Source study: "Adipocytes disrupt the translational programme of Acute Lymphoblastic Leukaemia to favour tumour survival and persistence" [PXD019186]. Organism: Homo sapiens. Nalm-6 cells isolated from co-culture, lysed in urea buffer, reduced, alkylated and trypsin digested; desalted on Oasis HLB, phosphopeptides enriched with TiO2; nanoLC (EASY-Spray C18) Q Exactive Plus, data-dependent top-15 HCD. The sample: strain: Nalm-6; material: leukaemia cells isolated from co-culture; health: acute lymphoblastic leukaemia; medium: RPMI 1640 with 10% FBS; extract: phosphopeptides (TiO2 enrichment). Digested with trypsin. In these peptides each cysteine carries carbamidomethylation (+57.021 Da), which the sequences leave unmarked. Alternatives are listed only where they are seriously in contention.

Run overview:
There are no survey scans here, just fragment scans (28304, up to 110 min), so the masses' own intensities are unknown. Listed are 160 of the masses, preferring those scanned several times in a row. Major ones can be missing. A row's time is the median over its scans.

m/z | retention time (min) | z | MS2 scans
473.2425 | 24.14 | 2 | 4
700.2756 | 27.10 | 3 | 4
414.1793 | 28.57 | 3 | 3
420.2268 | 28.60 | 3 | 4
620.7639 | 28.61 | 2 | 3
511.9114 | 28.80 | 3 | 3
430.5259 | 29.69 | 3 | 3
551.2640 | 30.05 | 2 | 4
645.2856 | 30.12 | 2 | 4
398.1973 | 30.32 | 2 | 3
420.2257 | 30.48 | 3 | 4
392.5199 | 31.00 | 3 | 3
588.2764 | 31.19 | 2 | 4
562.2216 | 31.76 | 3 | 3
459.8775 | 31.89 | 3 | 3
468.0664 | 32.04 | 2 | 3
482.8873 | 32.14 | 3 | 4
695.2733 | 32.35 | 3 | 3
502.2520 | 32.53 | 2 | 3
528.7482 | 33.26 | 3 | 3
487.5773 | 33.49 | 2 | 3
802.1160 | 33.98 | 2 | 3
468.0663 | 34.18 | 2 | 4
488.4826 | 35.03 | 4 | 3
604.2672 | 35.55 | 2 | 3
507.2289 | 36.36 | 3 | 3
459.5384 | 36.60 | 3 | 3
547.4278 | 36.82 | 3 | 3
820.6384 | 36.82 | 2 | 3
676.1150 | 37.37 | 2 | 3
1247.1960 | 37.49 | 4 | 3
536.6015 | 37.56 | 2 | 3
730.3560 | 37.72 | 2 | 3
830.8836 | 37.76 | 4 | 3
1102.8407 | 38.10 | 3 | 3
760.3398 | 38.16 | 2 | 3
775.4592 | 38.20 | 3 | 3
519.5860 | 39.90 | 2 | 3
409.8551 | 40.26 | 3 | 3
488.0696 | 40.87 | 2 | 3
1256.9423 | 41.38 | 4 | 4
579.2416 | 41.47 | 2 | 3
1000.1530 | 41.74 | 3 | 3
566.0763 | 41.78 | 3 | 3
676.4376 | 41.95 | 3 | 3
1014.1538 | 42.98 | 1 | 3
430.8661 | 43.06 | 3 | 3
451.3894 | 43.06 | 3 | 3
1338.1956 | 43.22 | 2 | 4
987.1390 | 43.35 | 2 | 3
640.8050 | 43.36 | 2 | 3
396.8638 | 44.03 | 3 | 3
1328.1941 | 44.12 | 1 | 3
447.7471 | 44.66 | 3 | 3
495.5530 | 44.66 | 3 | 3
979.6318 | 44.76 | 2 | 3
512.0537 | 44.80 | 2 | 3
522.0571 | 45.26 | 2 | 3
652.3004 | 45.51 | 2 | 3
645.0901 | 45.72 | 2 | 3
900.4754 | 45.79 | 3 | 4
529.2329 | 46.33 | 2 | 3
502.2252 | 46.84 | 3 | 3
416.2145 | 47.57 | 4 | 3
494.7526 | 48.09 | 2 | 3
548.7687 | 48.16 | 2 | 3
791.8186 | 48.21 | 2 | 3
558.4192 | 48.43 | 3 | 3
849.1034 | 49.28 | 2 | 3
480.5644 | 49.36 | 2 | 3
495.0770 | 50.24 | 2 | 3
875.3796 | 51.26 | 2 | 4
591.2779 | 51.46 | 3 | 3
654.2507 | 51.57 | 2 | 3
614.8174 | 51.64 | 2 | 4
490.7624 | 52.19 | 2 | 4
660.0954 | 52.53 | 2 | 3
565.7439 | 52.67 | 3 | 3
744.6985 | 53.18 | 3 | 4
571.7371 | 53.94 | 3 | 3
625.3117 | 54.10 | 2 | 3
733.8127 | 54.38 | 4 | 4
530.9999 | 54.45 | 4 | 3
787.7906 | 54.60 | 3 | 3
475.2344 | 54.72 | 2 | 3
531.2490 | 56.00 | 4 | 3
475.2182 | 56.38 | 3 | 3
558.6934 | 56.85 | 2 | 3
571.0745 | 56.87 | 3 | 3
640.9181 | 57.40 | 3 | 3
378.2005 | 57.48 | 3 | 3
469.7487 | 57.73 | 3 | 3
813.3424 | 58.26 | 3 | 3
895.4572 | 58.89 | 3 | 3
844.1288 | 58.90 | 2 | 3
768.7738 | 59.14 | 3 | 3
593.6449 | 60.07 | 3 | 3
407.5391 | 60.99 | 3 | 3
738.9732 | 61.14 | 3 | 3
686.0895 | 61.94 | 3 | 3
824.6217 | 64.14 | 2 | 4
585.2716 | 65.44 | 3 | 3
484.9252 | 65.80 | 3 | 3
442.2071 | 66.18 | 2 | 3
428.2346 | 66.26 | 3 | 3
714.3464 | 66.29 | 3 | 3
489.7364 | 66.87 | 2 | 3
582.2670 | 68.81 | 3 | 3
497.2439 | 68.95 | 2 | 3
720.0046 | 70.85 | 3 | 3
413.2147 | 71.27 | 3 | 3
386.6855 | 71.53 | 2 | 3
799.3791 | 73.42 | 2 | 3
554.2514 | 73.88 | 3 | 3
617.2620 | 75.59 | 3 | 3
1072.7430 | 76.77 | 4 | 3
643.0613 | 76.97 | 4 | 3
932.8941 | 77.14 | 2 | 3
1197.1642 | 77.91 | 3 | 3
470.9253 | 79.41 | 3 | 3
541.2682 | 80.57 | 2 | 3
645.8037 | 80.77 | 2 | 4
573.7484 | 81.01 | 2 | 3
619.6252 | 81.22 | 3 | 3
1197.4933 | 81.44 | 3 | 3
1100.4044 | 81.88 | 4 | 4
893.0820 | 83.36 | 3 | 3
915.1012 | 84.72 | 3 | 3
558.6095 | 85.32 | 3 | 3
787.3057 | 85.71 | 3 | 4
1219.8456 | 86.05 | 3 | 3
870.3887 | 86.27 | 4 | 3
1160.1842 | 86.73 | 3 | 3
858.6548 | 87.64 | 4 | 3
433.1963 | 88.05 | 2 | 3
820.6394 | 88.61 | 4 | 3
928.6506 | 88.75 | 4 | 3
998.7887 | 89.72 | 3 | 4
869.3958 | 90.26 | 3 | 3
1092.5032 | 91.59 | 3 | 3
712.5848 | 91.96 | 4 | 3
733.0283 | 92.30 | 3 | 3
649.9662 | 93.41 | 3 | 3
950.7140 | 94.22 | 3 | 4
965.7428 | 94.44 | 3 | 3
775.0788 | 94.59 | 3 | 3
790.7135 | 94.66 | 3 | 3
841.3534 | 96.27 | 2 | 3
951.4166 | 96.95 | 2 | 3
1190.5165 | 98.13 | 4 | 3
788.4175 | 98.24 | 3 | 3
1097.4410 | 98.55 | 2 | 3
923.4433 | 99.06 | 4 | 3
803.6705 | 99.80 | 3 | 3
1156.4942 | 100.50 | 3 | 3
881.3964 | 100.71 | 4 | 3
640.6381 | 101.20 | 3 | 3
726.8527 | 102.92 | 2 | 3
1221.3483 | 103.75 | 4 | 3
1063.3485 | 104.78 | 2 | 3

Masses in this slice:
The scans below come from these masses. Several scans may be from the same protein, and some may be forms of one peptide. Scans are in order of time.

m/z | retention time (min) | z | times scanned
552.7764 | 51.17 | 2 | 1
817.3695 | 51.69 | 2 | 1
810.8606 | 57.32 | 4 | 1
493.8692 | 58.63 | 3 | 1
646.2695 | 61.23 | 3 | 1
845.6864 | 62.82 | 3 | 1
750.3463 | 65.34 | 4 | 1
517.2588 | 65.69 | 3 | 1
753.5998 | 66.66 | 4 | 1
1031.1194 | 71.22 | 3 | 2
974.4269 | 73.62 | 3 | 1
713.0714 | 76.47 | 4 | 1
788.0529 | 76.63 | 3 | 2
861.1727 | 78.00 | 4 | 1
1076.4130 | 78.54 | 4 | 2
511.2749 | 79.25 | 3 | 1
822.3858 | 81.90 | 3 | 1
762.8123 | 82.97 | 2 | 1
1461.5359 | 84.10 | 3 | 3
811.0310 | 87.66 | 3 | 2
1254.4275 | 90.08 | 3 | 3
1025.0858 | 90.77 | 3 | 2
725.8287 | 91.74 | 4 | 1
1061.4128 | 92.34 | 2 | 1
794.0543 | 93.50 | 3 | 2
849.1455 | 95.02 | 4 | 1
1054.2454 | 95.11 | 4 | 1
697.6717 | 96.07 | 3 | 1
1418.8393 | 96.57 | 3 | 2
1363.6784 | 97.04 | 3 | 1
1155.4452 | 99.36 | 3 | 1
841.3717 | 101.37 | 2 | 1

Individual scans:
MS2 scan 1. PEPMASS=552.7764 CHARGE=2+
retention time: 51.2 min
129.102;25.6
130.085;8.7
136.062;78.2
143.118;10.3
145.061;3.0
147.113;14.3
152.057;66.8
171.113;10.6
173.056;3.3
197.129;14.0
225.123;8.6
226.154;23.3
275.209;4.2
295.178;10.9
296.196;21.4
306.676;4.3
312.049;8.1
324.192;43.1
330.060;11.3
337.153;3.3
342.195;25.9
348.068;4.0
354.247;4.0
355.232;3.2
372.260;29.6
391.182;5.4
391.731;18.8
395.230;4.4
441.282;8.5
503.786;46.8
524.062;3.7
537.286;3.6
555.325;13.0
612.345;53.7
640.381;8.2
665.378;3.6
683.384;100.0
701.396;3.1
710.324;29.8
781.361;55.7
Putative peptide: [-17.0265]-QLVAGNS[+79.9663]PKK
Confidence in the match: 0.99
Explained peaks: y1-H2O at 129.102, y1-NH3 at 130.085, VA-CO internal at 143.118, y1 at 147.113, VA internal at 171.113, a2 at 197.129, b2 at 225.123, PK internal at 226.154, y2 at 275.209, a3 at 296.196, y6-H3PO4²⁺ at 306.676, b3 at 324.192, y7-H3PO4²⁺ at 342.195, y3-H2O at 354.247, y3-NH3 at 355.232, y3 at 372.260, y7²⁺ at 391.182, y8-H3PO4²⁺ at 391.731, b4 at 395.230, y4-H3PO4 at 441.282, parent-H3PO4²⁺ at 503.786, y5-H3PO4 at 555.325, y6-H3PO4 at 612.345, y7-H3PO4 at 683.384, y6 at 710.324, y7 at 781.361

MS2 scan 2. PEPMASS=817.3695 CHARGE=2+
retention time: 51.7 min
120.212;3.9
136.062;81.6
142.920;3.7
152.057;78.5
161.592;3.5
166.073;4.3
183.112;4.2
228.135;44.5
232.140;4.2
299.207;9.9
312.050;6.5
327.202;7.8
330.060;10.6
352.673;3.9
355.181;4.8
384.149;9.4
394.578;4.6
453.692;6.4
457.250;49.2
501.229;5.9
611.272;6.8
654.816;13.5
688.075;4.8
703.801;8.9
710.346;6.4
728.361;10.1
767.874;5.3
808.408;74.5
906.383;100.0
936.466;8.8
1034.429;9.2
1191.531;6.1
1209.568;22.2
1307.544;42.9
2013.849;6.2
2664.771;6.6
Putative peptide: no peptide assigned

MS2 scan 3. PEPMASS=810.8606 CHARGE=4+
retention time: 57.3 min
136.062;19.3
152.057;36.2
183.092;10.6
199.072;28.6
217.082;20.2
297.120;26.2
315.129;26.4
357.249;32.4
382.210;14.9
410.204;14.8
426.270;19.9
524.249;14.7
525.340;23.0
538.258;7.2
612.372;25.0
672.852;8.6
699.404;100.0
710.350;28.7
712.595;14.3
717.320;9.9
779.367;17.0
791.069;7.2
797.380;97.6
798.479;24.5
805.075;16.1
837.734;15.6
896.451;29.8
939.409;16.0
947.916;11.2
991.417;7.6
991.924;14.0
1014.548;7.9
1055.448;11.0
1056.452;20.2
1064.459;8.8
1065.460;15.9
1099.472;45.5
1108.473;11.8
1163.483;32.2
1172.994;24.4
Putative peptide: EANLQQNEEKNHSDSSTSESEVSSVS[+79.9663]PLK
Confidence in the match: 0.90
Explained peaks: SE-H2O internal at 199.072, SE internal at 217.082, b3-H2O at 297.120, b3 at 315.129, y3 at 357.249, b4-H2O at 410.204, y4-H3PO4 at 426.270, y4 at 524.249, y5-H3PO4 at 525.340, b5-H2O at 538.258, y6-H3PO4 at 612.372, y7-H3PO4 at 699.404, y6 at 710.350, y7-H2O at 779.367, y7 at 797.380, y8-H3PO4 at 798.479, y8 at 896.451, b17-H2O²⁺ at 947.916, b18-NH3²⁺ at 991.924, y10-H3PO4 at 1014.548, b9 at 1056.452, b20-H2O²⁺ at 1099.472, b20²⁺ at 1108.473, b21²⁺ at 1172.994

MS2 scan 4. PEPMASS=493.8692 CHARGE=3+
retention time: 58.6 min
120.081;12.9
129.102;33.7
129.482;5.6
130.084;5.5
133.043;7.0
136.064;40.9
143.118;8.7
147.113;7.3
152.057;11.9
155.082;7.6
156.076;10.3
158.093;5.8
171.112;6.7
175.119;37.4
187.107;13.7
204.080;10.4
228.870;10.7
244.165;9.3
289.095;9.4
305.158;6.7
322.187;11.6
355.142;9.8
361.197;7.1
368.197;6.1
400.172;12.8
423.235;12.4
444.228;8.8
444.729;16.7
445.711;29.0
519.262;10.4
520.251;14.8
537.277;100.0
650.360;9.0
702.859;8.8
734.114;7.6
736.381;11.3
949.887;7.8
Putative peptide: SKS[+79.9663]CDDGLNTFR
Confidence in the match: 0.45
Other contenders: S[+79.9663]KSCDDGLNTFR 0.40
Too few site-determining ions to place the modification firmly.
Explained peaks (best match): immonium F at 120.081, immonium C(cam) at 133.043, GL-CO internal at 143.118, y1-NH3 at 158.093, GL internal at 171.112, y1 at 175.119, y2-NH3 at 305.158, y2 at 322.187, y3 at 423.235, y4-H2O at 519.262, y4-NH3 at 520.251, y4 at 537.277, y5 at 650.360

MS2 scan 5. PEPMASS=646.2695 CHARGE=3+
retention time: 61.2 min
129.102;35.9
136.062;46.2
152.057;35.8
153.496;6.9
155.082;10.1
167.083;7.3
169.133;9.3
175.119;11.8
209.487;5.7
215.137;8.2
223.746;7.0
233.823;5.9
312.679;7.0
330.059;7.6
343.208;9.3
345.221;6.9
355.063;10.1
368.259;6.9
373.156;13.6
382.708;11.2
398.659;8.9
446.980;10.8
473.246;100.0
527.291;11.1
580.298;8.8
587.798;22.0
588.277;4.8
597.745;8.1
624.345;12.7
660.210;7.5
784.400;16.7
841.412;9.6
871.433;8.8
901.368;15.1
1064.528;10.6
Putative peptide: S[+79.9663]HSQAS[+79.9663]LAGPGPVDPSNR
Confidence in the match: 0.45
Other contenders: S[+79.9663]HS[+79.9663]QASLAGPGPVDPSNR 0.35; SHS[+79.9663]QAS[+79.9663]LAGPGPVDPSNR 0.10
Too few site-determining ions to place the modification firmly.
Explained peaks (best match): y1 at 175.119, y4 at 473.246, y5 at 588.277, b6-H3PO4 at 660.210, y7 at 784.400, y8 at 841.412, b9-H3PO4 at 901.368

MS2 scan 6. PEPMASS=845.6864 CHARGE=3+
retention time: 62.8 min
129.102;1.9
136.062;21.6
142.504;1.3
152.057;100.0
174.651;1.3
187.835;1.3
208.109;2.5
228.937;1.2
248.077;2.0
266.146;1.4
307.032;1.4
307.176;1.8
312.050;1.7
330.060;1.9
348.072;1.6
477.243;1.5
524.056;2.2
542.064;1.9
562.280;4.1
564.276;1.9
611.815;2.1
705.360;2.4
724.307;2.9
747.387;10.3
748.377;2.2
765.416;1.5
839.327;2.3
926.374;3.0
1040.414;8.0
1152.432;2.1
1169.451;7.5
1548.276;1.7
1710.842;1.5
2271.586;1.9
Putative peptide: KLDFNSPGGSS[+79.9663]PVENSDCSTNSR
Confidence in the match: 0.70
Other contenders: KLDFNSPGGS[+79.9663]SPVENSDCSTNSR 0.20
Too few site-determining ions to place the modification firmly.
Explained peaks (best match): y4 at 477.243, y5 at 564.276, b6 at 705.360, y6 at 724.307, y7 at 839.327, y8 at 926.374, y9 at 1040.414, y10-NH3 at 1152.432, y10 at 1169.451

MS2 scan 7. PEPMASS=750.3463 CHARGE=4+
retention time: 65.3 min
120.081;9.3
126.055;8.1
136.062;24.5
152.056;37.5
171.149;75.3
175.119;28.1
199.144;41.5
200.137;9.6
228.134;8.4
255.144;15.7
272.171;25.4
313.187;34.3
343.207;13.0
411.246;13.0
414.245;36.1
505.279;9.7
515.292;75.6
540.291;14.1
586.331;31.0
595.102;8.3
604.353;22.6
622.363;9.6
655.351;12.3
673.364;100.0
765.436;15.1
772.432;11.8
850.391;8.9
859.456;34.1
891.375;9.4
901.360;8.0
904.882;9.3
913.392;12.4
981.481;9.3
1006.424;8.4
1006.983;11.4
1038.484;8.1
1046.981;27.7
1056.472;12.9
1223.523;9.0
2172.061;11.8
Putative peptide: VVNITS[+79.9663]PGHDASSRS[+79.9663]PTTTASVSATAAPR
Confidence in the match: 0.25
Other contenders: VVNITS[+79.9663]PGHDASSRSPTTT[+79.9663]ASVSATAAPR 0.10; VVNITS[+79.9663]PGHDASSRSPTT[+79.9663]TASVSATAAPR 0.05; VVNITS[+79.9663]PGHDASS[+79.9663]RSPTTTASVSATAAPR 0.05
Too few site-determining ions to place the modification firmly.
Explained peaks (best match): a2 at 171.149, y1 at 175.119, b2 at 199.144, NI internal at 228.134, y2-NH3 at 255.144, y2 at 272.171, b3 at 313.187, y3 at 343.207, y4 at 414.245, y5 at 515.292, y6 at 586.331, y7-H2O at 655.351, y7 at 673.364, y8 at 772.432, y9 at 859.456

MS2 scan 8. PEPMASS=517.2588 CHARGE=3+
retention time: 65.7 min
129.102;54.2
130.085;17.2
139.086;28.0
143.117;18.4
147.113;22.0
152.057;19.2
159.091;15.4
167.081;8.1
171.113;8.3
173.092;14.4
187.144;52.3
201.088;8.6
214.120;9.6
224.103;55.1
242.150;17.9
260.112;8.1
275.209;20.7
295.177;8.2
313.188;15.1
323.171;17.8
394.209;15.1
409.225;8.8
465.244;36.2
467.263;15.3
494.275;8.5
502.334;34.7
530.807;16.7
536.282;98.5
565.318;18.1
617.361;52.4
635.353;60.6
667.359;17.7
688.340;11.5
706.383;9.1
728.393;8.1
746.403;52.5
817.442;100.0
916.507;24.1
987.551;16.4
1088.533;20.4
Putative peptide: S[+79.9663]PGVAAAVAEDGGLKK
Confidence in the match: 0.99
Explained peaks: y1-H2O at 129.102, y1-NH3 at 130.085, VA-CO internal at 143.117, y1 at 147.113, b2-H3PO4 at 167.081, VA internal at 171.113, AE-CO internal at 173.092, AE internal at 201.088, AAA internal at 214.120, b3-H3PO4 at 224.103, VAA internal at 242.150, y2 at 275.209, VAAA internal at 313.188, b4-H3PO4 at 323.171, b5-H3PO4 at 394.209, y8²⁺ at 409.225, b6-H3PO4 at 465.244, PGVAAA internal at 467.263, y10²⁺ at 494.275, y5 at 502.334, b7-H3PO4 at 536.282, y12²⁺ at 565.318, y6 at 617.361, b8-H3PO4 at 635.353, b9-H3PO4 at 706.383, y7-H2O at 728.393, y7 at 746.403, y8 at 817.442, y9 at 916.507, y10 at 987.551

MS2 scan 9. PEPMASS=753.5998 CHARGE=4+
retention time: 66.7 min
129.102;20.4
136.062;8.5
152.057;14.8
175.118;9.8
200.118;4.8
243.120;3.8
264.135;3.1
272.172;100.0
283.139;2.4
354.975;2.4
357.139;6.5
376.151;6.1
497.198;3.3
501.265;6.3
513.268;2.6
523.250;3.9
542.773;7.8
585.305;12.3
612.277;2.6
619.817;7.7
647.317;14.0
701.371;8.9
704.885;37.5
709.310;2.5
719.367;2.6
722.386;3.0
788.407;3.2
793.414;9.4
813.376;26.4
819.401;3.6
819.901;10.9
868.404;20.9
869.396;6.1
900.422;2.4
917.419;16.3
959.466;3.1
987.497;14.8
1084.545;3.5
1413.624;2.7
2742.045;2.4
Putative peptide: AAKPGPAEAPS[+79.9663]PTASPSGDASPPATAPYDPR
Confidence in the match: 0.40
Other contenders: AAKPGPAEAPSPTAS[+79.9663]PSGDASPPATAPYDPR 0.30; AAKPGPAEAPSPTASPSGDAS[+79.9663]PPATAPYDPR 0.10
Too few site-determining ions to place the modification firmly.
Explained peaks (best match): y1 at 175.118, y2 at 272.172, PSGD internal at 357.139, PYD internal at 376.151, PGPAEA internal at 523.250, y10²⁺ at 542.773, y5 at 647.317, b8 at 722.386, b9 at 793.414, y7 at 819.401, y9 at 987.497, y10 at 1084.545, b15 at 1413.624

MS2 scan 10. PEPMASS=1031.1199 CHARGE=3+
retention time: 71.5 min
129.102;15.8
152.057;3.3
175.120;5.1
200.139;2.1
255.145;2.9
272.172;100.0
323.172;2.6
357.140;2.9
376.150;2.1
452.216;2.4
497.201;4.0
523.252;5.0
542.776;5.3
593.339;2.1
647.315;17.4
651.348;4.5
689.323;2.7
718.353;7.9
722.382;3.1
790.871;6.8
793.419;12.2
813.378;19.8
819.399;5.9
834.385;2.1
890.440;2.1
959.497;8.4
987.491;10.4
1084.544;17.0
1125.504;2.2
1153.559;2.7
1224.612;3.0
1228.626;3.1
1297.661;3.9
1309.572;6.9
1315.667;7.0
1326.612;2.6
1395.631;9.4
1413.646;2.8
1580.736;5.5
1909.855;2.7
Putative peptide: AAKPGPAEAPS[+79.9663]PTASPSGDAS[+79.9663]PPATAPYDPR
Confidence in the match: 0.95
Explained peaks: y1 at 175.120, AK internal at 200.139, y2-NH3 at 255.145, y2 at 272.172, PGPA internal at 323.172, PSGD internal at 357.140, PYD internal at 376.150, PGPAE internal at 452.216, PGPAEA internal at 523.252, y10²⁺ at 542.776, b7 at 593.339, y5 at 647.315, y6 at 718.353, b8 at 722.382, y16-H3PO4²⁺ at 790.871, b9 at 793.419, y7 at 819.399, y17-H3PO4²⁺ at 834.385, y8 at 890.440, b11-H3PO4 at 959.497, y9 at 987.491, y10 at 1084.544, y11-H3PO4 at 1153.559, y12-H3PO4 at 1224.612, b14-H3PO4 at 1228.626, b14-NH3 at 1309.572, b15-H3PO4 at 1315.667, b14 at 1326.612, b15-H2O at 1395.631, b15 at 1413.646, y16-H3PO4 at 1580.736, b21-H3PO4 at 1909.855

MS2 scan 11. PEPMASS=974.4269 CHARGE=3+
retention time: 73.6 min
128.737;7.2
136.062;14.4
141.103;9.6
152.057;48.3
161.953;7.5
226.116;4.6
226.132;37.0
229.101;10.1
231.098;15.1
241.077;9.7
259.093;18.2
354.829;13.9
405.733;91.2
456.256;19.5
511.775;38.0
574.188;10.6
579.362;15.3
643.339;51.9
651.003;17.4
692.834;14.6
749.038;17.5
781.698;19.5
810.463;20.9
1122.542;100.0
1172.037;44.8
Putative peptide: APSPQPGPGPICPDS[+79.9663]PPS[+79.9663]PDPTRPPSR
Confidence in the match: 0.55
Explained peaks: a2 at 141.103, y7²⁺ at 405.733, y4 at 456.256, y9²⁺ at 511.775, PDS[+79.9663]PP internal at 574.188, y12-H3PO4²⁺ at 643.339, y7 at 810.463, y22-H3PO4²⁺ at 1172.037

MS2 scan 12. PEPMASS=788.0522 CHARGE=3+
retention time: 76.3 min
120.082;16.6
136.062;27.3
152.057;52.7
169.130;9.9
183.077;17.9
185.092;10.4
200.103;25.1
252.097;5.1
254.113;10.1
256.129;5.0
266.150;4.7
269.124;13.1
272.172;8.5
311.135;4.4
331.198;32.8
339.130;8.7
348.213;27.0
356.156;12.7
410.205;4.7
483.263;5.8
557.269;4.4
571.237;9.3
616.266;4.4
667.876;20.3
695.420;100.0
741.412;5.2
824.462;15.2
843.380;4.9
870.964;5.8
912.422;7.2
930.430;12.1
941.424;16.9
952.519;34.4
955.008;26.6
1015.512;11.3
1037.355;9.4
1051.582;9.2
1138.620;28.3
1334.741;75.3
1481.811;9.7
Putative peptide: AQSS[+79.9663]PASATFPVSVQEPPTKPR
Confidence in the match: 0.65
Other contenders: AQS[+79.9663]SPASATFPVSVQEPPTKPR 0.35
Too few site-determining ions to place the modification firmly.
Explained peaks (best match): immonium F at 120.082, b2-NH3 at 183.077, b2 at 200.103, PAS internal at 256.129, b3-H2O at 269.124, y2 at 272.172, y6²⁺ at 348.213, b4-H3PO4 at 356.156, y12²⁺ at 667.876, y6 at 695.420, y13²⁺ at 741.412, y7 at 824.462, y16²⁺ at 870.964, b10-H3PO4 at 930.430, y8 at 952.519, y18²⁺ at 955.008, y9 at 1051.582, y10 at 1138.620, y12 at 1334.741, y13 at 1481.811

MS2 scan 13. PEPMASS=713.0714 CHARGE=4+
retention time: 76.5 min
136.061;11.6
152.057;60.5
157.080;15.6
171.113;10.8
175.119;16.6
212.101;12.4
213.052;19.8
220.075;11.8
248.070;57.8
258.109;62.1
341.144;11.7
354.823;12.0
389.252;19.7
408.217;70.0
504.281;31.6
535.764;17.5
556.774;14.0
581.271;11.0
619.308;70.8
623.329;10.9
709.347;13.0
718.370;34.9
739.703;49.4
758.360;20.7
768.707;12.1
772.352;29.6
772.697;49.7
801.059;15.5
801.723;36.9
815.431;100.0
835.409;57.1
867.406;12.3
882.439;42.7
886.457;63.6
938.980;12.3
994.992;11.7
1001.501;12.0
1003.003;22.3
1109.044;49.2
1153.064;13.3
Putative peptide: SCTPSPDQISHRAS[+79.9663]LEDAPVDDLTR selected as M+2
Confidence in the match: 0.60
Other contenders: SCTPSPDQIS[+79.9663]HRASLEDAPVDDLTR selected as M+2 0.35
Too few site-determining ions to place the modification firmly.
Explained peaks (best match): y1 at 175.119, a2 at 220.075, b2 at 248.070, PDQ internal at 341.144, y3 at 389.252, y7²⁺ at 408.217, y4 at 504.281, y10-H2O²⁺ at 556.774, y5 at 619.308, y6 at 718.370, y20³⁺ at 772.352, y7 at 815.431, y23³⁺ at 867.406, y16-H3PO4²⁺ at 882.439, y8 at 886.457, y17-H3PO4²⁺ at 938.980, y9 at 1001.501, y18-H3PO4²⁺ at 1003.003, y20-H3PO4²⁺ at 1109.044

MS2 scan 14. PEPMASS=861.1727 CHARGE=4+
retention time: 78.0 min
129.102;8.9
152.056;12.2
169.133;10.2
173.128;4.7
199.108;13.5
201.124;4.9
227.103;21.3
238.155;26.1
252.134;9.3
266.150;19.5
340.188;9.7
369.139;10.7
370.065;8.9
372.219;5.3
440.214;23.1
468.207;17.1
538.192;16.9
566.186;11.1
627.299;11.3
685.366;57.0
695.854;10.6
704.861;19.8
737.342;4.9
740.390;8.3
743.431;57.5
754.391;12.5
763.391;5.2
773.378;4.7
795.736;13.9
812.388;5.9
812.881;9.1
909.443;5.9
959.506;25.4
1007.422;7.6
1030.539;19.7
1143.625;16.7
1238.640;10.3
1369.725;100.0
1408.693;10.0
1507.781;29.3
Putative peptide: SDS[+79.9663]PVPTAPTSGGPKPSTASAVPELATDPELEKK
Confidence in the match: 0.70
Other contenders: S[+79.9663]DSPVPTAPTSGGPKPSTASAVPELATDPELEKK 0.15
Too few site-determining ions to place the modification firmly.
Explained peaks (best match): y1-H2O at 129.102, PT internal at 199.108, PE internal at 227.103, PEL internal at 340.188, b4-H3PO4 at 369.139, b3 at 370.065, y6²⁺ at 372.219, b5-H3PO4 at 468.207, a5 at 538.192, b5 at 566.186, PELATD internal at 627.299, y12²⁺ at 685.366, b8-H3PO4 at 737.342, y6 at 743.431, b17-H3PO4²⁺ at 773.378, y8 at 959.506, y9 at 1030.539, y10 at 1143.625, y12 at 1369.725

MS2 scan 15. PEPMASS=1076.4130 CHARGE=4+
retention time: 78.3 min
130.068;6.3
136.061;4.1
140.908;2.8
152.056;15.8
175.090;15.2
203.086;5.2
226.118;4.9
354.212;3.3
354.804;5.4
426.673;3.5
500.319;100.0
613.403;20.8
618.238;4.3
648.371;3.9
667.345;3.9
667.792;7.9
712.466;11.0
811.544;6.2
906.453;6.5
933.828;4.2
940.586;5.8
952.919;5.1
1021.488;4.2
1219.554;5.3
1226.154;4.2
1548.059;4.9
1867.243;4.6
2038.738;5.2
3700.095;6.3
Putative peptide: MAPPPKEVEEDS[+79.9663]EDEEMS[+79.9663]EDEEDDSS[+79.9663]GEEVVIPQKK
Confidence in the match: 0.15
Other contenders: MAPPPKEVEEDS[+79.9663]EDEEMSEDEEDDS[+79.9663]S[+79.9663]GEEVVIPQKK 0.15; MAPPPKEVEEDS[+79.9663]EDEEMS[+79.9663]EDEEDDS[+79.9663]SGEEVVIPQKK 0.15; MAPPPKEVEEDSEDEEMS[+79.9663]EDEEDDS[+79.9663]S[+79.9663]GEEVVIPQKK 0.10
Too few site-determining ions to place the modification firmly.
Explained peaks (best match): a2 at 175.090, b2 at 203.086, PQ internal at 226.118, PQK internal at 354.212, y4 at 500.319, y5 at 613.403, PPPKEV internal at 648.371, y6 at 712.466, y7 at 811.544, y8 at 940.586

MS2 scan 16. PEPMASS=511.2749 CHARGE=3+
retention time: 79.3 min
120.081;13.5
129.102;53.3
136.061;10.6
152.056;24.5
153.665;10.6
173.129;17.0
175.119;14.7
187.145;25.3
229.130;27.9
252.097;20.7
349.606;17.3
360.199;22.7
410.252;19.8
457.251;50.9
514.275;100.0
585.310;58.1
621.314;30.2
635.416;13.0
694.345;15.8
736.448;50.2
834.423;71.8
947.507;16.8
Putative peptide: RAS[+79.9663]LLVGGLAGPGGAR
Confidence in the match: 0.99
Explained peaks: y1 at 175.119, y5²⁺ at 229.130, y4 at 360.199, b4-H3PO4 at 410.252, y5 at 457.251, y6 at 514.275, y7 at 585.310, b5 at 621.314, b8-H3PO4 at 736.448, b8 at 834.423, b9 at 947.507

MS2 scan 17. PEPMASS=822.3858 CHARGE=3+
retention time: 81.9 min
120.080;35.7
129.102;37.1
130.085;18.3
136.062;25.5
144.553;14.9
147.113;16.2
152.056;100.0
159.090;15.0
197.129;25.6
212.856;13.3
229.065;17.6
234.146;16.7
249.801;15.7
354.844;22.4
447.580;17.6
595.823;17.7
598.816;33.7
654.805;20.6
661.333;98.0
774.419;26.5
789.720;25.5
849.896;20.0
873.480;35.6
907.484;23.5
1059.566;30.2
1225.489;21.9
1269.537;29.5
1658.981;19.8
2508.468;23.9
Putative peptide: LSSESHHGGS[+79.9663]PIHWVLPAGMSAK
Confidence in the match: 0.45
Other contenders: LS[+79.9663]SESHHGGSPIHWVLPAGMSAK 0.20; LSSES[+79.9663]HHGGSPIHWVLPAGMSAK 0.15; LSS[+79.9663]ESHHGGSPIHWVLPAGMSAK 0.10
Too few site-determining ions to place the modification firmly.
Explained peaks (best match): y1-H2O at 129.102, y1-NH3 at 130.085, y1 at 147.113, immonium W at 159.090, y11²⁺ at 598.816, b13-H3PO4²⁺ at 654.805, y7 at 661.333, y8 at 774.419, parent-H3PO4³⁺ at 789.720, y9 at 873.480, y10 at 1059.566, b12 at 1269.537

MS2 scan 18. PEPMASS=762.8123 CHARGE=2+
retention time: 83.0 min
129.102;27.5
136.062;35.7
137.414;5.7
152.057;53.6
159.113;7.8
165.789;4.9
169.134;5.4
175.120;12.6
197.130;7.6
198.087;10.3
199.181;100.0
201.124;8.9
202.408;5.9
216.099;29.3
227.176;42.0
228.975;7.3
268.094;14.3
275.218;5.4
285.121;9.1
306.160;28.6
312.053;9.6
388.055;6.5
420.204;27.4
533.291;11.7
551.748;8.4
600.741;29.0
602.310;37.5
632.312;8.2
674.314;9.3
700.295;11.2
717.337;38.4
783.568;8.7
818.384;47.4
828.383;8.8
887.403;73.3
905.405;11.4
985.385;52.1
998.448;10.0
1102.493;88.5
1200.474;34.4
Putative peptide: ILSQS[+79.9663]TDS[+79.9663]LNMR
Confidence in the match: 0.85
Other contenders: ILS[+79.9663]QSTDS[+79.9663]LNMR 0.15
Too few site-determining ions to place the modification firmly.
Explained peaks (best match): y1 at 175.120, SQ-H2O internal at 198.087, a2 at 199.181, LS internal at 201.124, SQ internal at 216.099, b2 at 227.176, y2 at 306.160, y3 at 420.204, y4 at 533.291, y10-H3PO4²⁺ at 600.741, y5-H3PO4 at 602.310, y5 at 700.295, y6-H3PO4 at 717.337, y7-H3PO4 at 818.384, y8-H3PO4 at 985.385, y10-H3PO4 at 1200.474

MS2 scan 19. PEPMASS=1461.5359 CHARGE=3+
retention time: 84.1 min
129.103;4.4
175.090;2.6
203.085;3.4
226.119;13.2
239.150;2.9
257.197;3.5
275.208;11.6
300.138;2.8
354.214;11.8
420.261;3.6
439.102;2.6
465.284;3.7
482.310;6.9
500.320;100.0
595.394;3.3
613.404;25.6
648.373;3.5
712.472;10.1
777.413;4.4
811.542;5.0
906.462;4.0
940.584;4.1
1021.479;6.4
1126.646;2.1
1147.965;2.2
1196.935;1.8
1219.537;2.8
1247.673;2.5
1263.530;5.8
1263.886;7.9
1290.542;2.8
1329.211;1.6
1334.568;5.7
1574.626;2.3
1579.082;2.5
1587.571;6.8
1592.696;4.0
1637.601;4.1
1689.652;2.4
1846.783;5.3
Putative peptide: MAPPPKEVEEDS[+79.9663]EDEEMS[+79.9663]EDEEDDS[+79.9663]S[+79.9663]GEEVVIPQKK
Confidence in the match: 0.55
Explained peaks: y1-H2O at 129.103, a2 at 175.090, b2 at 203.085, PQ internal at 226.119, y2-H2O at 257.197, y2 at 275.208, b3 at 300.138, PQK internal at 354.214, PPPK internal at 420.261, y4-H2O at 482.310, y4 at 500.320, y5 at 613.404, PPPKEV internal at 648.373, y6 at 712.472, y7 at 811.542, y8 at 940.584, y10 at 1126.646

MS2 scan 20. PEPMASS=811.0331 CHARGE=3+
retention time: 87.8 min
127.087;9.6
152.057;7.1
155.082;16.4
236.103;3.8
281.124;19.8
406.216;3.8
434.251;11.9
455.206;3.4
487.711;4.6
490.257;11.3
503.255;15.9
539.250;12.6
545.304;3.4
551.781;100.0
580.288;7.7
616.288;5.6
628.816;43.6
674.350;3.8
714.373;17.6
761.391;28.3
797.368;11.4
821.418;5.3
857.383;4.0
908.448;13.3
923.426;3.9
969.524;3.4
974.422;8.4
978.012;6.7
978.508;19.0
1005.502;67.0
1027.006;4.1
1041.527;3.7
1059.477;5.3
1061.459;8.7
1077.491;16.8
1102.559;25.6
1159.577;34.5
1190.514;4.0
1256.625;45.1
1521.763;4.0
Putative peptide: GPGS[+79.9663]PPRT[+79.9663]PPAPGPPSFEEQLR
Confidence in the match: 0.99
Explained peaks: a2 at 127.087, b2 at 155.082, b4-H3PO4 at 281.124, b9-H3PO4²⁺ at 455.206, y8²⁺ at 503.255, b11-H3PO4²⁺ at 539.250, y4 at 545.304, y9²⁺ at 551.781, y10²⁺ at 580.288, b13-H3PO4²⁺ at 616.288, y11²⁺ at 628.816, y5 at 674.350, y14²⁺ at 761.391, y6 at 821.418, y7 at 908.448, y18-H3PO4²⁺ at 978.012, y8 at 1005.502, y18²⁺ at 1027.006, b11-H3PO4 at 1077.491, y9 at 1102.559, y10 at 1159.577, y11 at 1256.625, y14 at 1521.763

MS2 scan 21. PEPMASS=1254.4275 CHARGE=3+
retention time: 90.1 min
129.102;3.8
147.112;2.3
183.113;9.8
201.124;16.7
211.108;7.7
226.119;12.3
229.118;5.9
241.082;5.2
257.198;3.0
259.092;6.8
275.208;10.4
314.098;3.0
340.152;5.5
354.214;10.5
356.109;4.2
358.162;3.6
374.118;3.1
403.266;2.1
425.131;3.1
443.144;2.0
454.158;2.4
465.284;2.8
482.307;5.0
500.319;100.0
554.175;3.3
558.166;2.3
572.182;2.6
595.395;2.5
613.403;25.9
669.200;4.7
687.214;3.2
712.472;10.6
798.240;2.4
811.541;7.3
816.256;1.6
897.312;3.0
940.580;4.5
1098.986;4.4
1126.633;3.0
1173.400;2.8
Putative peptide: EVEEDS[+79.9663]EDEEMS[+79.9663]EDEEDDS[+79.9663]S[+79.9663]GEEVVIPQKK
Confidence in the match: 0.70
Explained peaks: y1-H2O at 129.102, y1 at 147.112, a2 at 201.124, b2-H2O at 211.108, PQ internal at 226.119, b2 at 229.118, EE-H2O internal at 241.082, y2-H2O at 257.198, EE internal at 259.092, y2 at 275.208, b3-H2O at 340.152, PQK internal at 354.214, EED-H2O internal at 356.109, b3 at 358.162, EED internal at 374.118, y3 at 403.266, y4-H2O at 482.307, y4 at 500.319, y5 at 613.403, y6 at 712.472, y7 at 811.541, y8 at 940.580, b10-H3PO4 at 1173.400

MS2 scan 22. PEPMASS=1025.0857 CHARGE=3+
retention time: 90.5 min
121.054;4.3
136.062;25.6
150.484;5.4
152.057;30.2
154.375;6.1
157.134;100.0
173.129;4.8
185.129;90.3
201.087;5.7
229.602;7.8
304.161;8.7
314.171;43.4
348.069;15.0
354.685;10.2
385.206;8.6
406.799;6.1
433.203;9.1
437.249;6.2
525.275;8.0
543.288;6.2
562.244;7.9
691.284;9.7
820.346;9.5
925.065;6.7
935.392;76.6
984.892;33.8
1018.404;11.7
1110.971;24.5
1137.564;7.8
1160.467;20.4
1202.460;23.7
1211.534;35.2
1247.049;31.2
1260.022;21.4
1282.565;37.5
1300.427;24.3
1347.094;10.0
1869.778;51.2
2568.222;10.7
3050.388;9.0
Putative peptide: ALEAASLSQHPPSLCIS[+79.9663]DS[+79.9663]EEEEEER
Confidence in the match: 0.85
Explained peaks: a2 at 157.134, b2 at 185.129, EA internal at 201.087, y2 at 304.161, b3 at 314.171, b4 at 385.206, y3 at 433.203, b6-H2O at 525.275, b6 at 543.288, y4 at 562.244, y5 at 691.284, y6 at 820.346, y8-H3PO4 at 1018.404, y19-H3PO4²⁺ at 1160.467, y10-H3PO4 at 1300.427

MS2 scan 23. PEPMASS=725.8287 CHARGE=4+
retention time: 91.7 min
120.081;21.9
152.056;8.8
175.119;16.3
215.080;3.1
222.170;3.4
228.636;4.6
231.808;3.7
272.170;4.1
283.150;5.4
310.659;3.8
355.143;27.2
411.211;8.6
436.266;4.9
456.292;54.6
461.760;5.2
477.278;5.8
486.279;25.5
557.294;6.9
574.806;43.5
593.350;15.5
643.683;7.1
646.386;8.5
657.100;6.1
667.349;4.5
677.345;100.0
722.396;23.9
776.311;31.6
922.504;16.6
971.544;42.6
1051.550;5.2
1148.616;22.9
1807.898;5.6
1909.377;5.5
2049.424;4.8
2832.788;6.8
Putative peptide: RGS[+79.9663]QPST[+79.9663]PRLS[+79.9663]PTFPESIEHPLAR
Confidence in the match: 0.55
Other contenders: RGS[+79.9663]QPS[+79.9663]TPRLS[+79.9663]PTFPESIEHPLAR 0.15; RGS[+79.9663]QPST[+79.9663]PRLSPT[+79.9663]FPESIEHPLAR 0.05
Too few site-determining ions to place the modification firmly.
Explained peaks (best match): immonium F at 120.081, y1 at 175.119, b3-H3PO4 at 283.150, b4-H3PO4 at 411.211, y4 at 456.292, y8²⁺ at 461.760, y10²⁺ at 574.806, y5 at 593.350, y6 at 722.396, b7-H3PO4 at 776.311, y8 at 922.504, y9 at 1051.550, y10 at 1148.616

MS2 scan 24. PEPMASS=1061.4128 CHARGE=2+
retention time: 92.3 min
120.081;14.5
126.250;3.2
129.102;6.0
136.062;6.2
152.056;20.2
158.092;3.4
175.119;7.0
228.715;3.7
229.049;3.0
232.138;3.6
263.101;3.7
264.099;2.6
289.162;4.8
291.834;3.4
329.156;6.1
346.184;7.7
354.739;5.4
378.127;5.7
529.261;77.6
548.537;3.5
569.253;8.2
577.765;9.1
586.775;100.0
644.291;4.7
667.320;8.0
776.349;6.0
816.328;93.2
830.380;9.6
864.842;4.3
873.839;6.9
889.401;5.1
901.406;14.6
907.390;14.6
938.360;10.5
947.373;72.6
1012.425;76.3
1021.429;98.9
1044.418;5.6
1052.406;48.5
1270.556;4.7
Putative peptide: [+42.0106]-ADFDTY[+79.9663]DDRAYSSFGGGR
Confidence in the match: 0.80
Other contenders: [+42.0106]-ADFDT[+79.9663]YDDRAYSSFGGGR 0.15
Too few site-determining ions to place the modification firmly.
Explained peaks (best match): immonium F at 120.081, y1-NH3 at 158.092, y1 at 175.119, y2 at 232.138, DF internal at 263.101, y3 at 289.162, y4-NH3 at 329.156, y4 at 346.184, DFD internal at 378.127, y10²⁺ at 529.261, y11-H2O²⁺ at 577.765, y11²⁺ at 586.775, y12²⁺ at 644.291, y7 at 667.320, y14²⁺ at 816.328, y8 at 830.380, y15-H2O²⁺ at 864.842, y15²⁺ at 873.839, y9 at 901.406, y16-H2O²⁺ at 938.360, y16²⁺ at 947.373, parent-H3PO4²⁺ at 1012.425, parent-H2O²⁺ at 1052.406, y12-NH3 at 1270.556

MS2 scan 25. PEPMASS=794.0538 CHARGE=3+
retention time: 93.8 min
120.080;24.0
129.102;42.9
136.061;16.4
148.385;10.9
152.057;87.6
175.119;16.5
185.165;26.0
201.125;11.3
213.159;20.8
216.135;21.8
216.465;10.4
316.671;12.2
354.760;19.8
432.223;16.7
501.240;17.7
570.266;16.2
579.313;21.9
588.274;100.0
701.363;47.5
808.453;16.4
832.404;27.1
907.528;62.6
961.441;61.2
Putative peptide: VLSKPPEGVVSEVEMLSS[+79.9663]QER
Confidence in the match: 0.85
Other contenders: VLSKPPEGVVSEVEMLS[+79.9663]SQER 0.15
Too few site-determining ions to place the modification firmly.
Explained peaks (best match): y1 at 175.119, a2 at 185.165, LS internal at 201.125, b2 at 213.159, SK internal at 216.135, y3 at 432.223, y4-H3PO4 at 501.240, PPEGVV internal at 579.313, y5-H3PO4 at 588.274, y6-H3PO4 at 701.363, b8 at 808.453, y7-H3PO4 at 832.404, b9 at 907.528, y8-H3PO4 at 961.441

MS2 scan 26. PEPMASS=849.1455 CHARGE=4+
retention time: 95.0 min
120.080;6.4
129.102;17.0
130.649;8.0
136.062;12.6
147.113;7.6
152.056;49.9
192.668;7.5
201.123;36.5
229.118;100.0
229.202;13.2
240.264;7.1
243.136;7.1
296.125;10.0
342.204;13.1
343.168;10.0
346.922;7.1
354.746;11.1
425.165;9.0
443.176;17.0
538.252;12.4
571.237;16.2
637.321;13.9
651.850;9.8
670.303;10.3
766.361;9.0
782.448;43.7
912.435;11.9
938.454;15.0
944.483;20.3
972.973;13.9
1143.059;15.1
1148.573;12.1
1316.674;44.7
Putative peptide: VELPSEEQVSGS[+79.9663]QGPSEEKPAPLATEVFDEK
Confidence in the match: 0.35
Other contenders: VELPSEEQVSGSQGPS[+79.9663]EEKPAPLATEVFDEK 0.30; VELPSEEQVS[+79.9663]GSQGPSEEKPAPLATEVFDEK 0.25
Too few site-determining ions to place the modification firmly.
Explained peaks (best match): immonium F at 120.080, y1-H2O at 129.102, y1 at 147.113, a2 at 201.123, b2 at 229.118, EL internal at 243.136, b3 at 342.204, PSEE internal at 443.176, y4 at 538.252, PSEEQ internal at 571.237, y5 at 637.321, PSEEQV internal at 670.303, y6 at 766.361, b8 at 912.435, y8 at 938.454, y22-H3PO4²⁺ at 1143.059, y10 at 1148.573, y12 at 1316.674

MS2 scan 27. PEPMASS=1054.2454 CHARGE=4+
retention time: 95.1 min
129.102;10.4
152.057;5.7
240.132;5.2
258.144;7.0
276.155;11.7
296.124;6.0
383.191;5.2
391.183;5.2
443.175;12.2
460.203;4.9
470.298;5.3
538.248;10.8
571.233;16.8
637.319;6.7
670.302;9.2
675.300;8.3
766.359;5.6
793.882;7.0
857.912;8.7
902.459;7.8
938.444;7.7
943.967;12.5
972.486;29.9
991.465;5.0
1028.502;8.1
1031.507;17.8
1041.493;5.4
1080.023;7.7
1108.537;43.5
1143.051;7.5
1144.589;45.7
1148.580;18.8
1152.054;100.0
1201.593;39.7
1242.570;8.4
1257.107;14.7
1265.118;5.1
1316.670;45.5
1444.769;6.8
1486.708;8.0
Putative peptide: LS[+79.9663]AEYEKVELPSEEQVSGSQGPSEEKPAPLATEVFDEK
Confidence in the match: 0.99
Explained peaks: y1-H2O at 129.102, y2-H2O at 258.144, y2 at 276.155, b4-H3PO4 at 383.191, y3 at 391.183, PSEE internal at 443.175, KVEL internal at 470.298, y4 at 538.248, PSEEQ internal at 571.233, y5 at 637.319, b11²⁺ at 670.302, b6-H3PO4 at 675.300, y6 at 766.359, b14-H3PO4²⁺ at 793.882, b15-H3PO4²⁺ at 857.912, b8-H3PO4 at 902.459, y8 at 938.444, y17²⁺ at 943.967, y18²⁺ at 972.486, y28³⁺ at 991.465, b9-H3PO4 at 1031.507, y20²⁺ at 1080.023, y21²⁺ at 1108.537, y22-H2O²⁺ at 1143.051, b10-H3PO4 at 1144.589, y10 at 1148.580, y22²⁺ at 1152.054, y23²⁺ at 1201.593, b10 at 1242.570, y24-NH3²⁺ at 1257.107, y12 at 1316.670, y13 at 1444.769, y28²⁺ at 1486.708

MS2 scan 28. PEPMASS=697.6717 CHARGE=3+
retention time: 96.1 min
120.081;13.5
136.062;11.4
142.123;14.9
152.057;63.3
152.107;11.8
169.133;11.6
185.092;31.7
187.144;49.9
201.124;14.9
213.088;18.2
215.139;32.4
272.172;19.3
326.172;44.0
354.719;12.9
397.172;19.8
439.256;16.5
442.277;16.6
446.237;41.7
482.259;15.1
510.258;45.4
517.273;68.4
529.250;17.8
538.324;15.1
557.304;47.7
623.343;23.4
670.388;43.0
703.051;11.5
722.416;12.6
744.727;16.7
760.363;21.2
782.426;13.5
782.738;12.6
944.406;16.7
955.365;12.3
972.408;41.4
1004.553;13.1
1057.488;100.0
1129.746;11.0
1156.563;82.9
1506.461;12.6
Putative peptide: LTPSPDIIVLS[+79.9663]DNEASSPR
Confidence in the match: 0.90
Explained peaks: PS internal at 185.092, a2 at 187.144, PD internal at 213.088, b2 at 215.139, y2 at 272.172, PDI internal at 326.172, PSPD internal at 397.172, PDII internal at 439.256, y4 at 446.237, PSPDI internal at 510.258, y5 at 517.273, y10-H3PO4²⁺ at 529.250, PDIIV internal at 538.324, PSPDII internal at 623.343, y7 at 760.363, y9-H3PO4 at 944.406, y10-H3PO4 at 1057.488, y11-H3PO4 at 1156.563

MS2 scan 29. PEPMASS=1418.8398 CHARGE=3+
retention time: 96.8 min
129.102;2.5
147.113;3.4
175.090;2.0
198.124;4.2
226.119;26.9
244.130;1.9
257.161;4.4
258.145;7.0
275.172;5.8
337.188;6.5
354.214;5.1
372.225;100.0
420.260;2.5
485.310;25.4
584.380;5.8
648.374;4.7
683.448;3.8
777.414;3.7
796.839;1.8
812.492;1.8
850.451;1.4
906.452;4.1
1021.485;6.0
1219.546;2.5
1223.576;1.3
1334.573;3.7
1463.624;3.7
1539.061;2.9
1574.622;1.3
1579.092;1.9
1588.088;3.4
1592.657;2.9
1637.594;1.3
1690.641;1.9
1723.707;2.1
Putative peptide: MAPPPKEVEEDS[+79.9663]EDEEMS[+79.9663]EDEEDDS[+79.9663]S[+79.9663]GEEVVIPQK
Confidence in the match: 0.70
Explained peaks: y1-H2O at 129.102, y1 at 147.113, a2 at 175.090, PQ-CO internal at 198.124, PQ internal at 226.119, y2-H2O at 257.161, y2-NH3 at 258.145, y2 at 275.172, y3-H2O at 354.214, y3 at 372.225, PPPK internal at 420.260, y4 at 485.310, y5 at 584.380, PPPKEV internal at 648.374, y6 at 683.448, y7 at 812.492, b8 at 850.451, b11 at 1223.576

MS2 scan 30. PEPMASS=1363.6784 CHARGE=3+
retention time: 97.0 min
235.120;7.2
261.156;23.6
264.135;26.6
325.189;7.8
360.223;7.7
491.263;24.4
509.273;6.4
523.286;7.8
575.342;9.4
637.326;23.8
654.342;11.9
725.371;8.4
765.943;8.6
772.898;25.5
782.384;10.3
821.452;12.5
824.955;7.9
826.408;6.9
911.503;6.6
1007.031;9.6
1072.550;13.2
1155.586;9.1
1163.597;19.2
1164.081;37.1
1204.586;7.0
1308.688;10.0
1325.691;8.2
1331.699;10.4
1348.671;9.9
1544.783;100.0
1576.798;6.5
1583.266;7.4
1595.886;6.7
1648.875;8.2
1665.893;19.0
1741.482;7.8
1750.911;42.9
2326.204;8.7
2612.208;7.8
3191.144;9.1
Putative peptide: S[+79.9663]PPVQPHTPVTISLGTAPSLQNNQPVEFNHAINYVNK
Confidence in the match: 0.70
Other contenders: SPPVQPHT[+79.9663]PVTISLGTAPSLQNNQPVEFNHAINYVNK 0.15
Too few site-determining ions to place the modification firmly.
Explained peaks (best match): PH internal at 235.120, y2 at 261.156, b3-H3PO4 at 264.135, PVQ internal at 325.189, y3 at 360.223, b5-H3PO4 at 491.263, y4 at 523.286, y5 at 637.326, b7-H3PO4 at 725.371, y13²⁺ at 772.898, y7 at 821.452, b8-H3PO4 at 826.408, y9 at 1072.550, y20²⁺ at 1163.597, y24-H2O²⁺ at 1325.691, y11 at 1348.671, y13 at 1544.783, b17-H3PO4 at 1665.893, y32²⁺ at 1750.911, y20 at 2326.204

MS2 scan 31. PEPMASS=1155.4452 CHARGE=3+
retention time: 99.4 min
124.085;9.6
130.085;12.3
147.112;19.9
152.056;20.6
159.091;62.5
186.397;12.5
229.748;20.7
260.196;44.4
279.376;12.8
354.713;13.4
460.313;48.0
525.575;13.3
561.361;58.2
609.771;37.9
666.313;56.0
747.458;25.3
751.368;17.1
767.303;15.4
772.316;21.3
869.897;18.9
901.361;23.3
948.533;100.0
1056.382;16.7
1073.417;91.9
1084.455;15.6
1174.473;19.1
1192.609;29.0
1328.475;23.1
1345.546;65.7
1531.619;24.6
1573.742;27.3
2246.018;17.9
Putative peptide: QDRENEEGDTGNWYS[+79.9663]S[+79.9663]DEDEGGSSVTSILK
Confidence in the match: 0.55
Other contenders: QDRENEEGDTGNWY[+79.9663]SS[+79.9663]DEDEGGSSVTSILK 0.15; QDRENEEGDTGNWY[+79.9663]S[+79.9663]SDEDEGGSSVTSILK 0.15
Too few site-determining ions to place the modification firmly.
Explained peaks (best match): y1-NH3 at 130.085, y1 at 147.112, immonium W at 159.091, y2 at 260.196, y4 at 460.313, y5 at 561.361, y7 at 747.458, b6 at 772.316, b7 at 901.361, y10 at 948.533, b9-NH3 at 1056.382, b9 at 1073.417, b10 at 1174.473, y12 at 1192.609, b12-NH3 at 1328.475, b12 at 1345.546, b13 at 1531.619

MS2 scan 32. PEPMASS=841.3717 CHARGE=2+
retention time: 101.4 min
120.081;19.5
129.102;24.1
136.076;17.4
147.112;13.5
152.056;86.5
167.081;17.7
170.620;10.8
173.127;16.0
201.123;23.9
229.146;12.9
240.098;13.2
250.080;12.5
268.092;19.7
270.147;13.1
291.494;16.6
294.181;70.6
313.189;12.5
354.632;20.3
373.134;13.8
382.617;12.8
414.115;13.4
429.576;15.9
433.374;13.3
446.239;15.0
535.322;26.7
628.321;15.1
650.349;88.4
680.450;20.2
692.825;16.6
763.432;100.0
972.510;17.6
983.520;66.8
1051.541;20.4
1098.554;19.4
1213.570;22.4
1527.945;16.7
Putative peptide: LSS[+79.9663]TDDGYIDLQFK
Confidence in the match: 0.80
Other contenders: LSST[+79.9663]DDGYIDLQFK 0.10; LS[+79.9663]STDDGYIDLQFK 0.05
Too few site-determining ions to place the modification firmly.
Explained peaks (best match): immonium F at 120.081, y1-H2O at 129.102, immonium Y at 136.076, y1 at 147.112, a2 at 173.127, b2 at 201.123, b3-H3PO4 at 270.147, y2 at 294.181, y4 at 535.322, y5 at 650.349, y6 at 763.432, y8 at 983.520, y9 at 1098.554, y10 at 1213.570

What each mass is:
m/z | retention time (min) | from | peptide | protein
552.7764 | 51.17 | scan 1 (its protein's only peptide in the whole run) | [-17.0265]-QLVAGNS[+79.9663]PKK | RRP36 (rests on one peptide)
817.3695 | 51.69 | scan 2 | unassigned | -
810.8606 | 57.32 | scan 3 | EANLQQNEEKNHSDSSTSESEVSSVS[+79.9663]PLK | PPP4R2
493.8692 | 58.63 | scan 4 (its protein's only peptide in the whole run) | SKS[+79.9663]CDDGLNTFR (site uncertain) | ARHGAP23 (rests on one peptide)
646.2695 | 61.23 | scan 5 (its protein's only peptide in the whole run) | S[+79.9663]HSQAS[+79.9663]LAGPGPVDPSNR (site uncertain) | CGN (rests on one peptide)
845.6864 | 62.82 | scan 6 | KLDFNSPGGSS[+79.9663]PVENSDCSTNSR (site uncertain) | ICE1
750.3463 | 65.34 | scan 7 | VVNITS[+79.9663]PGHDASSRS[+79.9663]PTTTASVSATAAPR (only a guess) | ELF2, if the peptide is right
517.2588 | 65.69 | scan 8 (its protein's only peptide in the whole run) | S[+79.9663]PGVAAAVAEDGGLKK | DCUN1D5 (rests on one peptide)
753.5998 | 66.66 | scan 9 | AAKPGPAEAPS[+79.9663]PTASPSGDASPPATAPYDPR (only a guess) | ZC3H4, if the peptide is right
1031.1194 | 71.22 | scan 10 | AAKPGPAEAPS[+79.9663]PTASPSGDAS[+79.9663]PPATAPYDPR | ZC3H4
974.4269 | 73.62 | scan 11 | APSPQPGPGPICPDS[+79.9663]PPS[+79.9663]PDPTRPPSR (uncertain) | GRID2IP, if the peptide is right
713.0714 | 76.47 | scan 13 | SCTPSPDQISHRAS[+79.9663]LEDAPVDDLTR selected as M+2 (site uncertain) | ZC3HAV1
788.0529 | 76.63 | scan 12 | AQSS[+79.9663]PASATFPVSVQEPPTKPR (site uncertain) | HDAC4
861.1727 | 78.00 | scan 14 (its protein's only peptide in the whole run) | SDS[+79.9663]PVPTAPTSGGPKPSTASAVPELATDPELEKK (site uncertain) | METTL3 (rests on one peptide)
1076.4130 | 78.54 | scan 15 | MAPPPKEVEEDS[+79.9663]EDEEMS[+79.9663]EDEEDDSS[+79.9663]GEEVVIPQKK (only a guess) | NCL, if the peptide is right
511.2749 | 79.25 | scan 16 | RAS[+79.9663]LLVGGLAGPGGAR | GRID2IP
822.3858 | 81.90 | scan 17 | LSSESHHGGS[+79.9663]PIHWVLPAGMSAK (site uncertain) | YTHDC1
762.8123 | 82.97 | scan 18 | ILSQS[+79.9663]TDS[+79.9663]LNMR (site uncertain) | ARHGEF2
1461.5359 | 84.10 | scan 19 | MAPPPKEVEEDS[+79.9663]EDEEMS[+79.9663]EDEEDDS[+79.9663]S[+79.9663]GEEVVIPQKK (uncertain) | NCL, if the peptide is right
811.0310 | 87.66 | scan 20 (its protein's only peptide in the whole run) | GPGS[+79.9663]PPRT[+79.9663]PPAPGPPSFEEQLR | ANKRD13D (rests on one peptide)
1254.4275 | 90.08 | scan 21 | EVEEDS[+79.9663]EDEEMS[+79.9663]EDEEDDS[+79.9663]S[+79.9663]GEEVVIPQKK (uncertain) | NCL, if the peptide is right
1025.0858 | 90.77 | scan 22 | ALEAASLSQHPPSLCIS[+79.9663]DS[+79.9663]EEEEEER | RRP8
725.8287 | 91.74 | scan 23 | RGS[+79.9663]QPST[+79.9663]PRLS[+79.9663]PTFPESIEHPLAR (uncertain) | MEX3C, if the peptide is right
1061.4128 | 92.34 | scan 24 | [+42.0106]-ADFDTY[+79.9663]DDRAYSSFGGGR (site uncertain) | EIF4H
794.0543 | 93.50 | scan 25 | VLSKPPEGVVSEVEMLSS[+79.9663]QER (site uncertain) | AKAP12
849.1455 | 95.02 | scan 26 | VELPSEEQVSGS[+79.9663]QGPSEEKPAPLATEVFDEK (site uncertain) | AKAP12
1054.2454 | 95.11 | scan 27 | LS[+79.9663]AEYEKVELPSEEQVSGSQGPSEEKPAPLATEVFDEK | AKAP12
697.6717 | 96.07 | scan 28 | LTPSPDIIVLS[+79.9663]DNEASSPR | GATAD2B
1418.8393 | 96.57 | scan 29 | MAPPPKEVEEDS[+79.9663]EDEEMS[+79.9663]EDEEDDS[+79.9663]S[+79.9663]GEEVVIPQK (uncertain) | NCL, if the peptide is right
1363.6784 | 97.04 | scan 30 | S[+79.9663]PPVQPHTPVTISLGTAPSLQNNQPVEFNHAINYVNK (site uncertain) | SIN3A
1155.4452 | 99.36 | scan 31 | QDRENEEGDTGNWYS[+79.9663]S[+79.9663]DEDEGGSSVTSILK (site uncertain) | ZC3H4
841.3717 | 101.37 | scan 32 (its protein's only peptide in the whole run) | LSS[+79.9663]TDDGYIDLQFK (site uncertain) | TMEM230 (rests on one peptide)

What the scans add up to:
- Scans 10 and 31: 2 peptides of Zinc finger CCCH domain-containing protein 4 (ZC3H4, Q9UPT8). These scans cover residues 793-822 and 1094-1124 of its 1303 residues. Scan 9 may belong here too.
- Scans 25, 26 and 27: 3 peptides of A-kinase anchor protein 12 (AKAP12, Q02952). These scans cover residues 370-407 and 488-508 of its 1782 residues.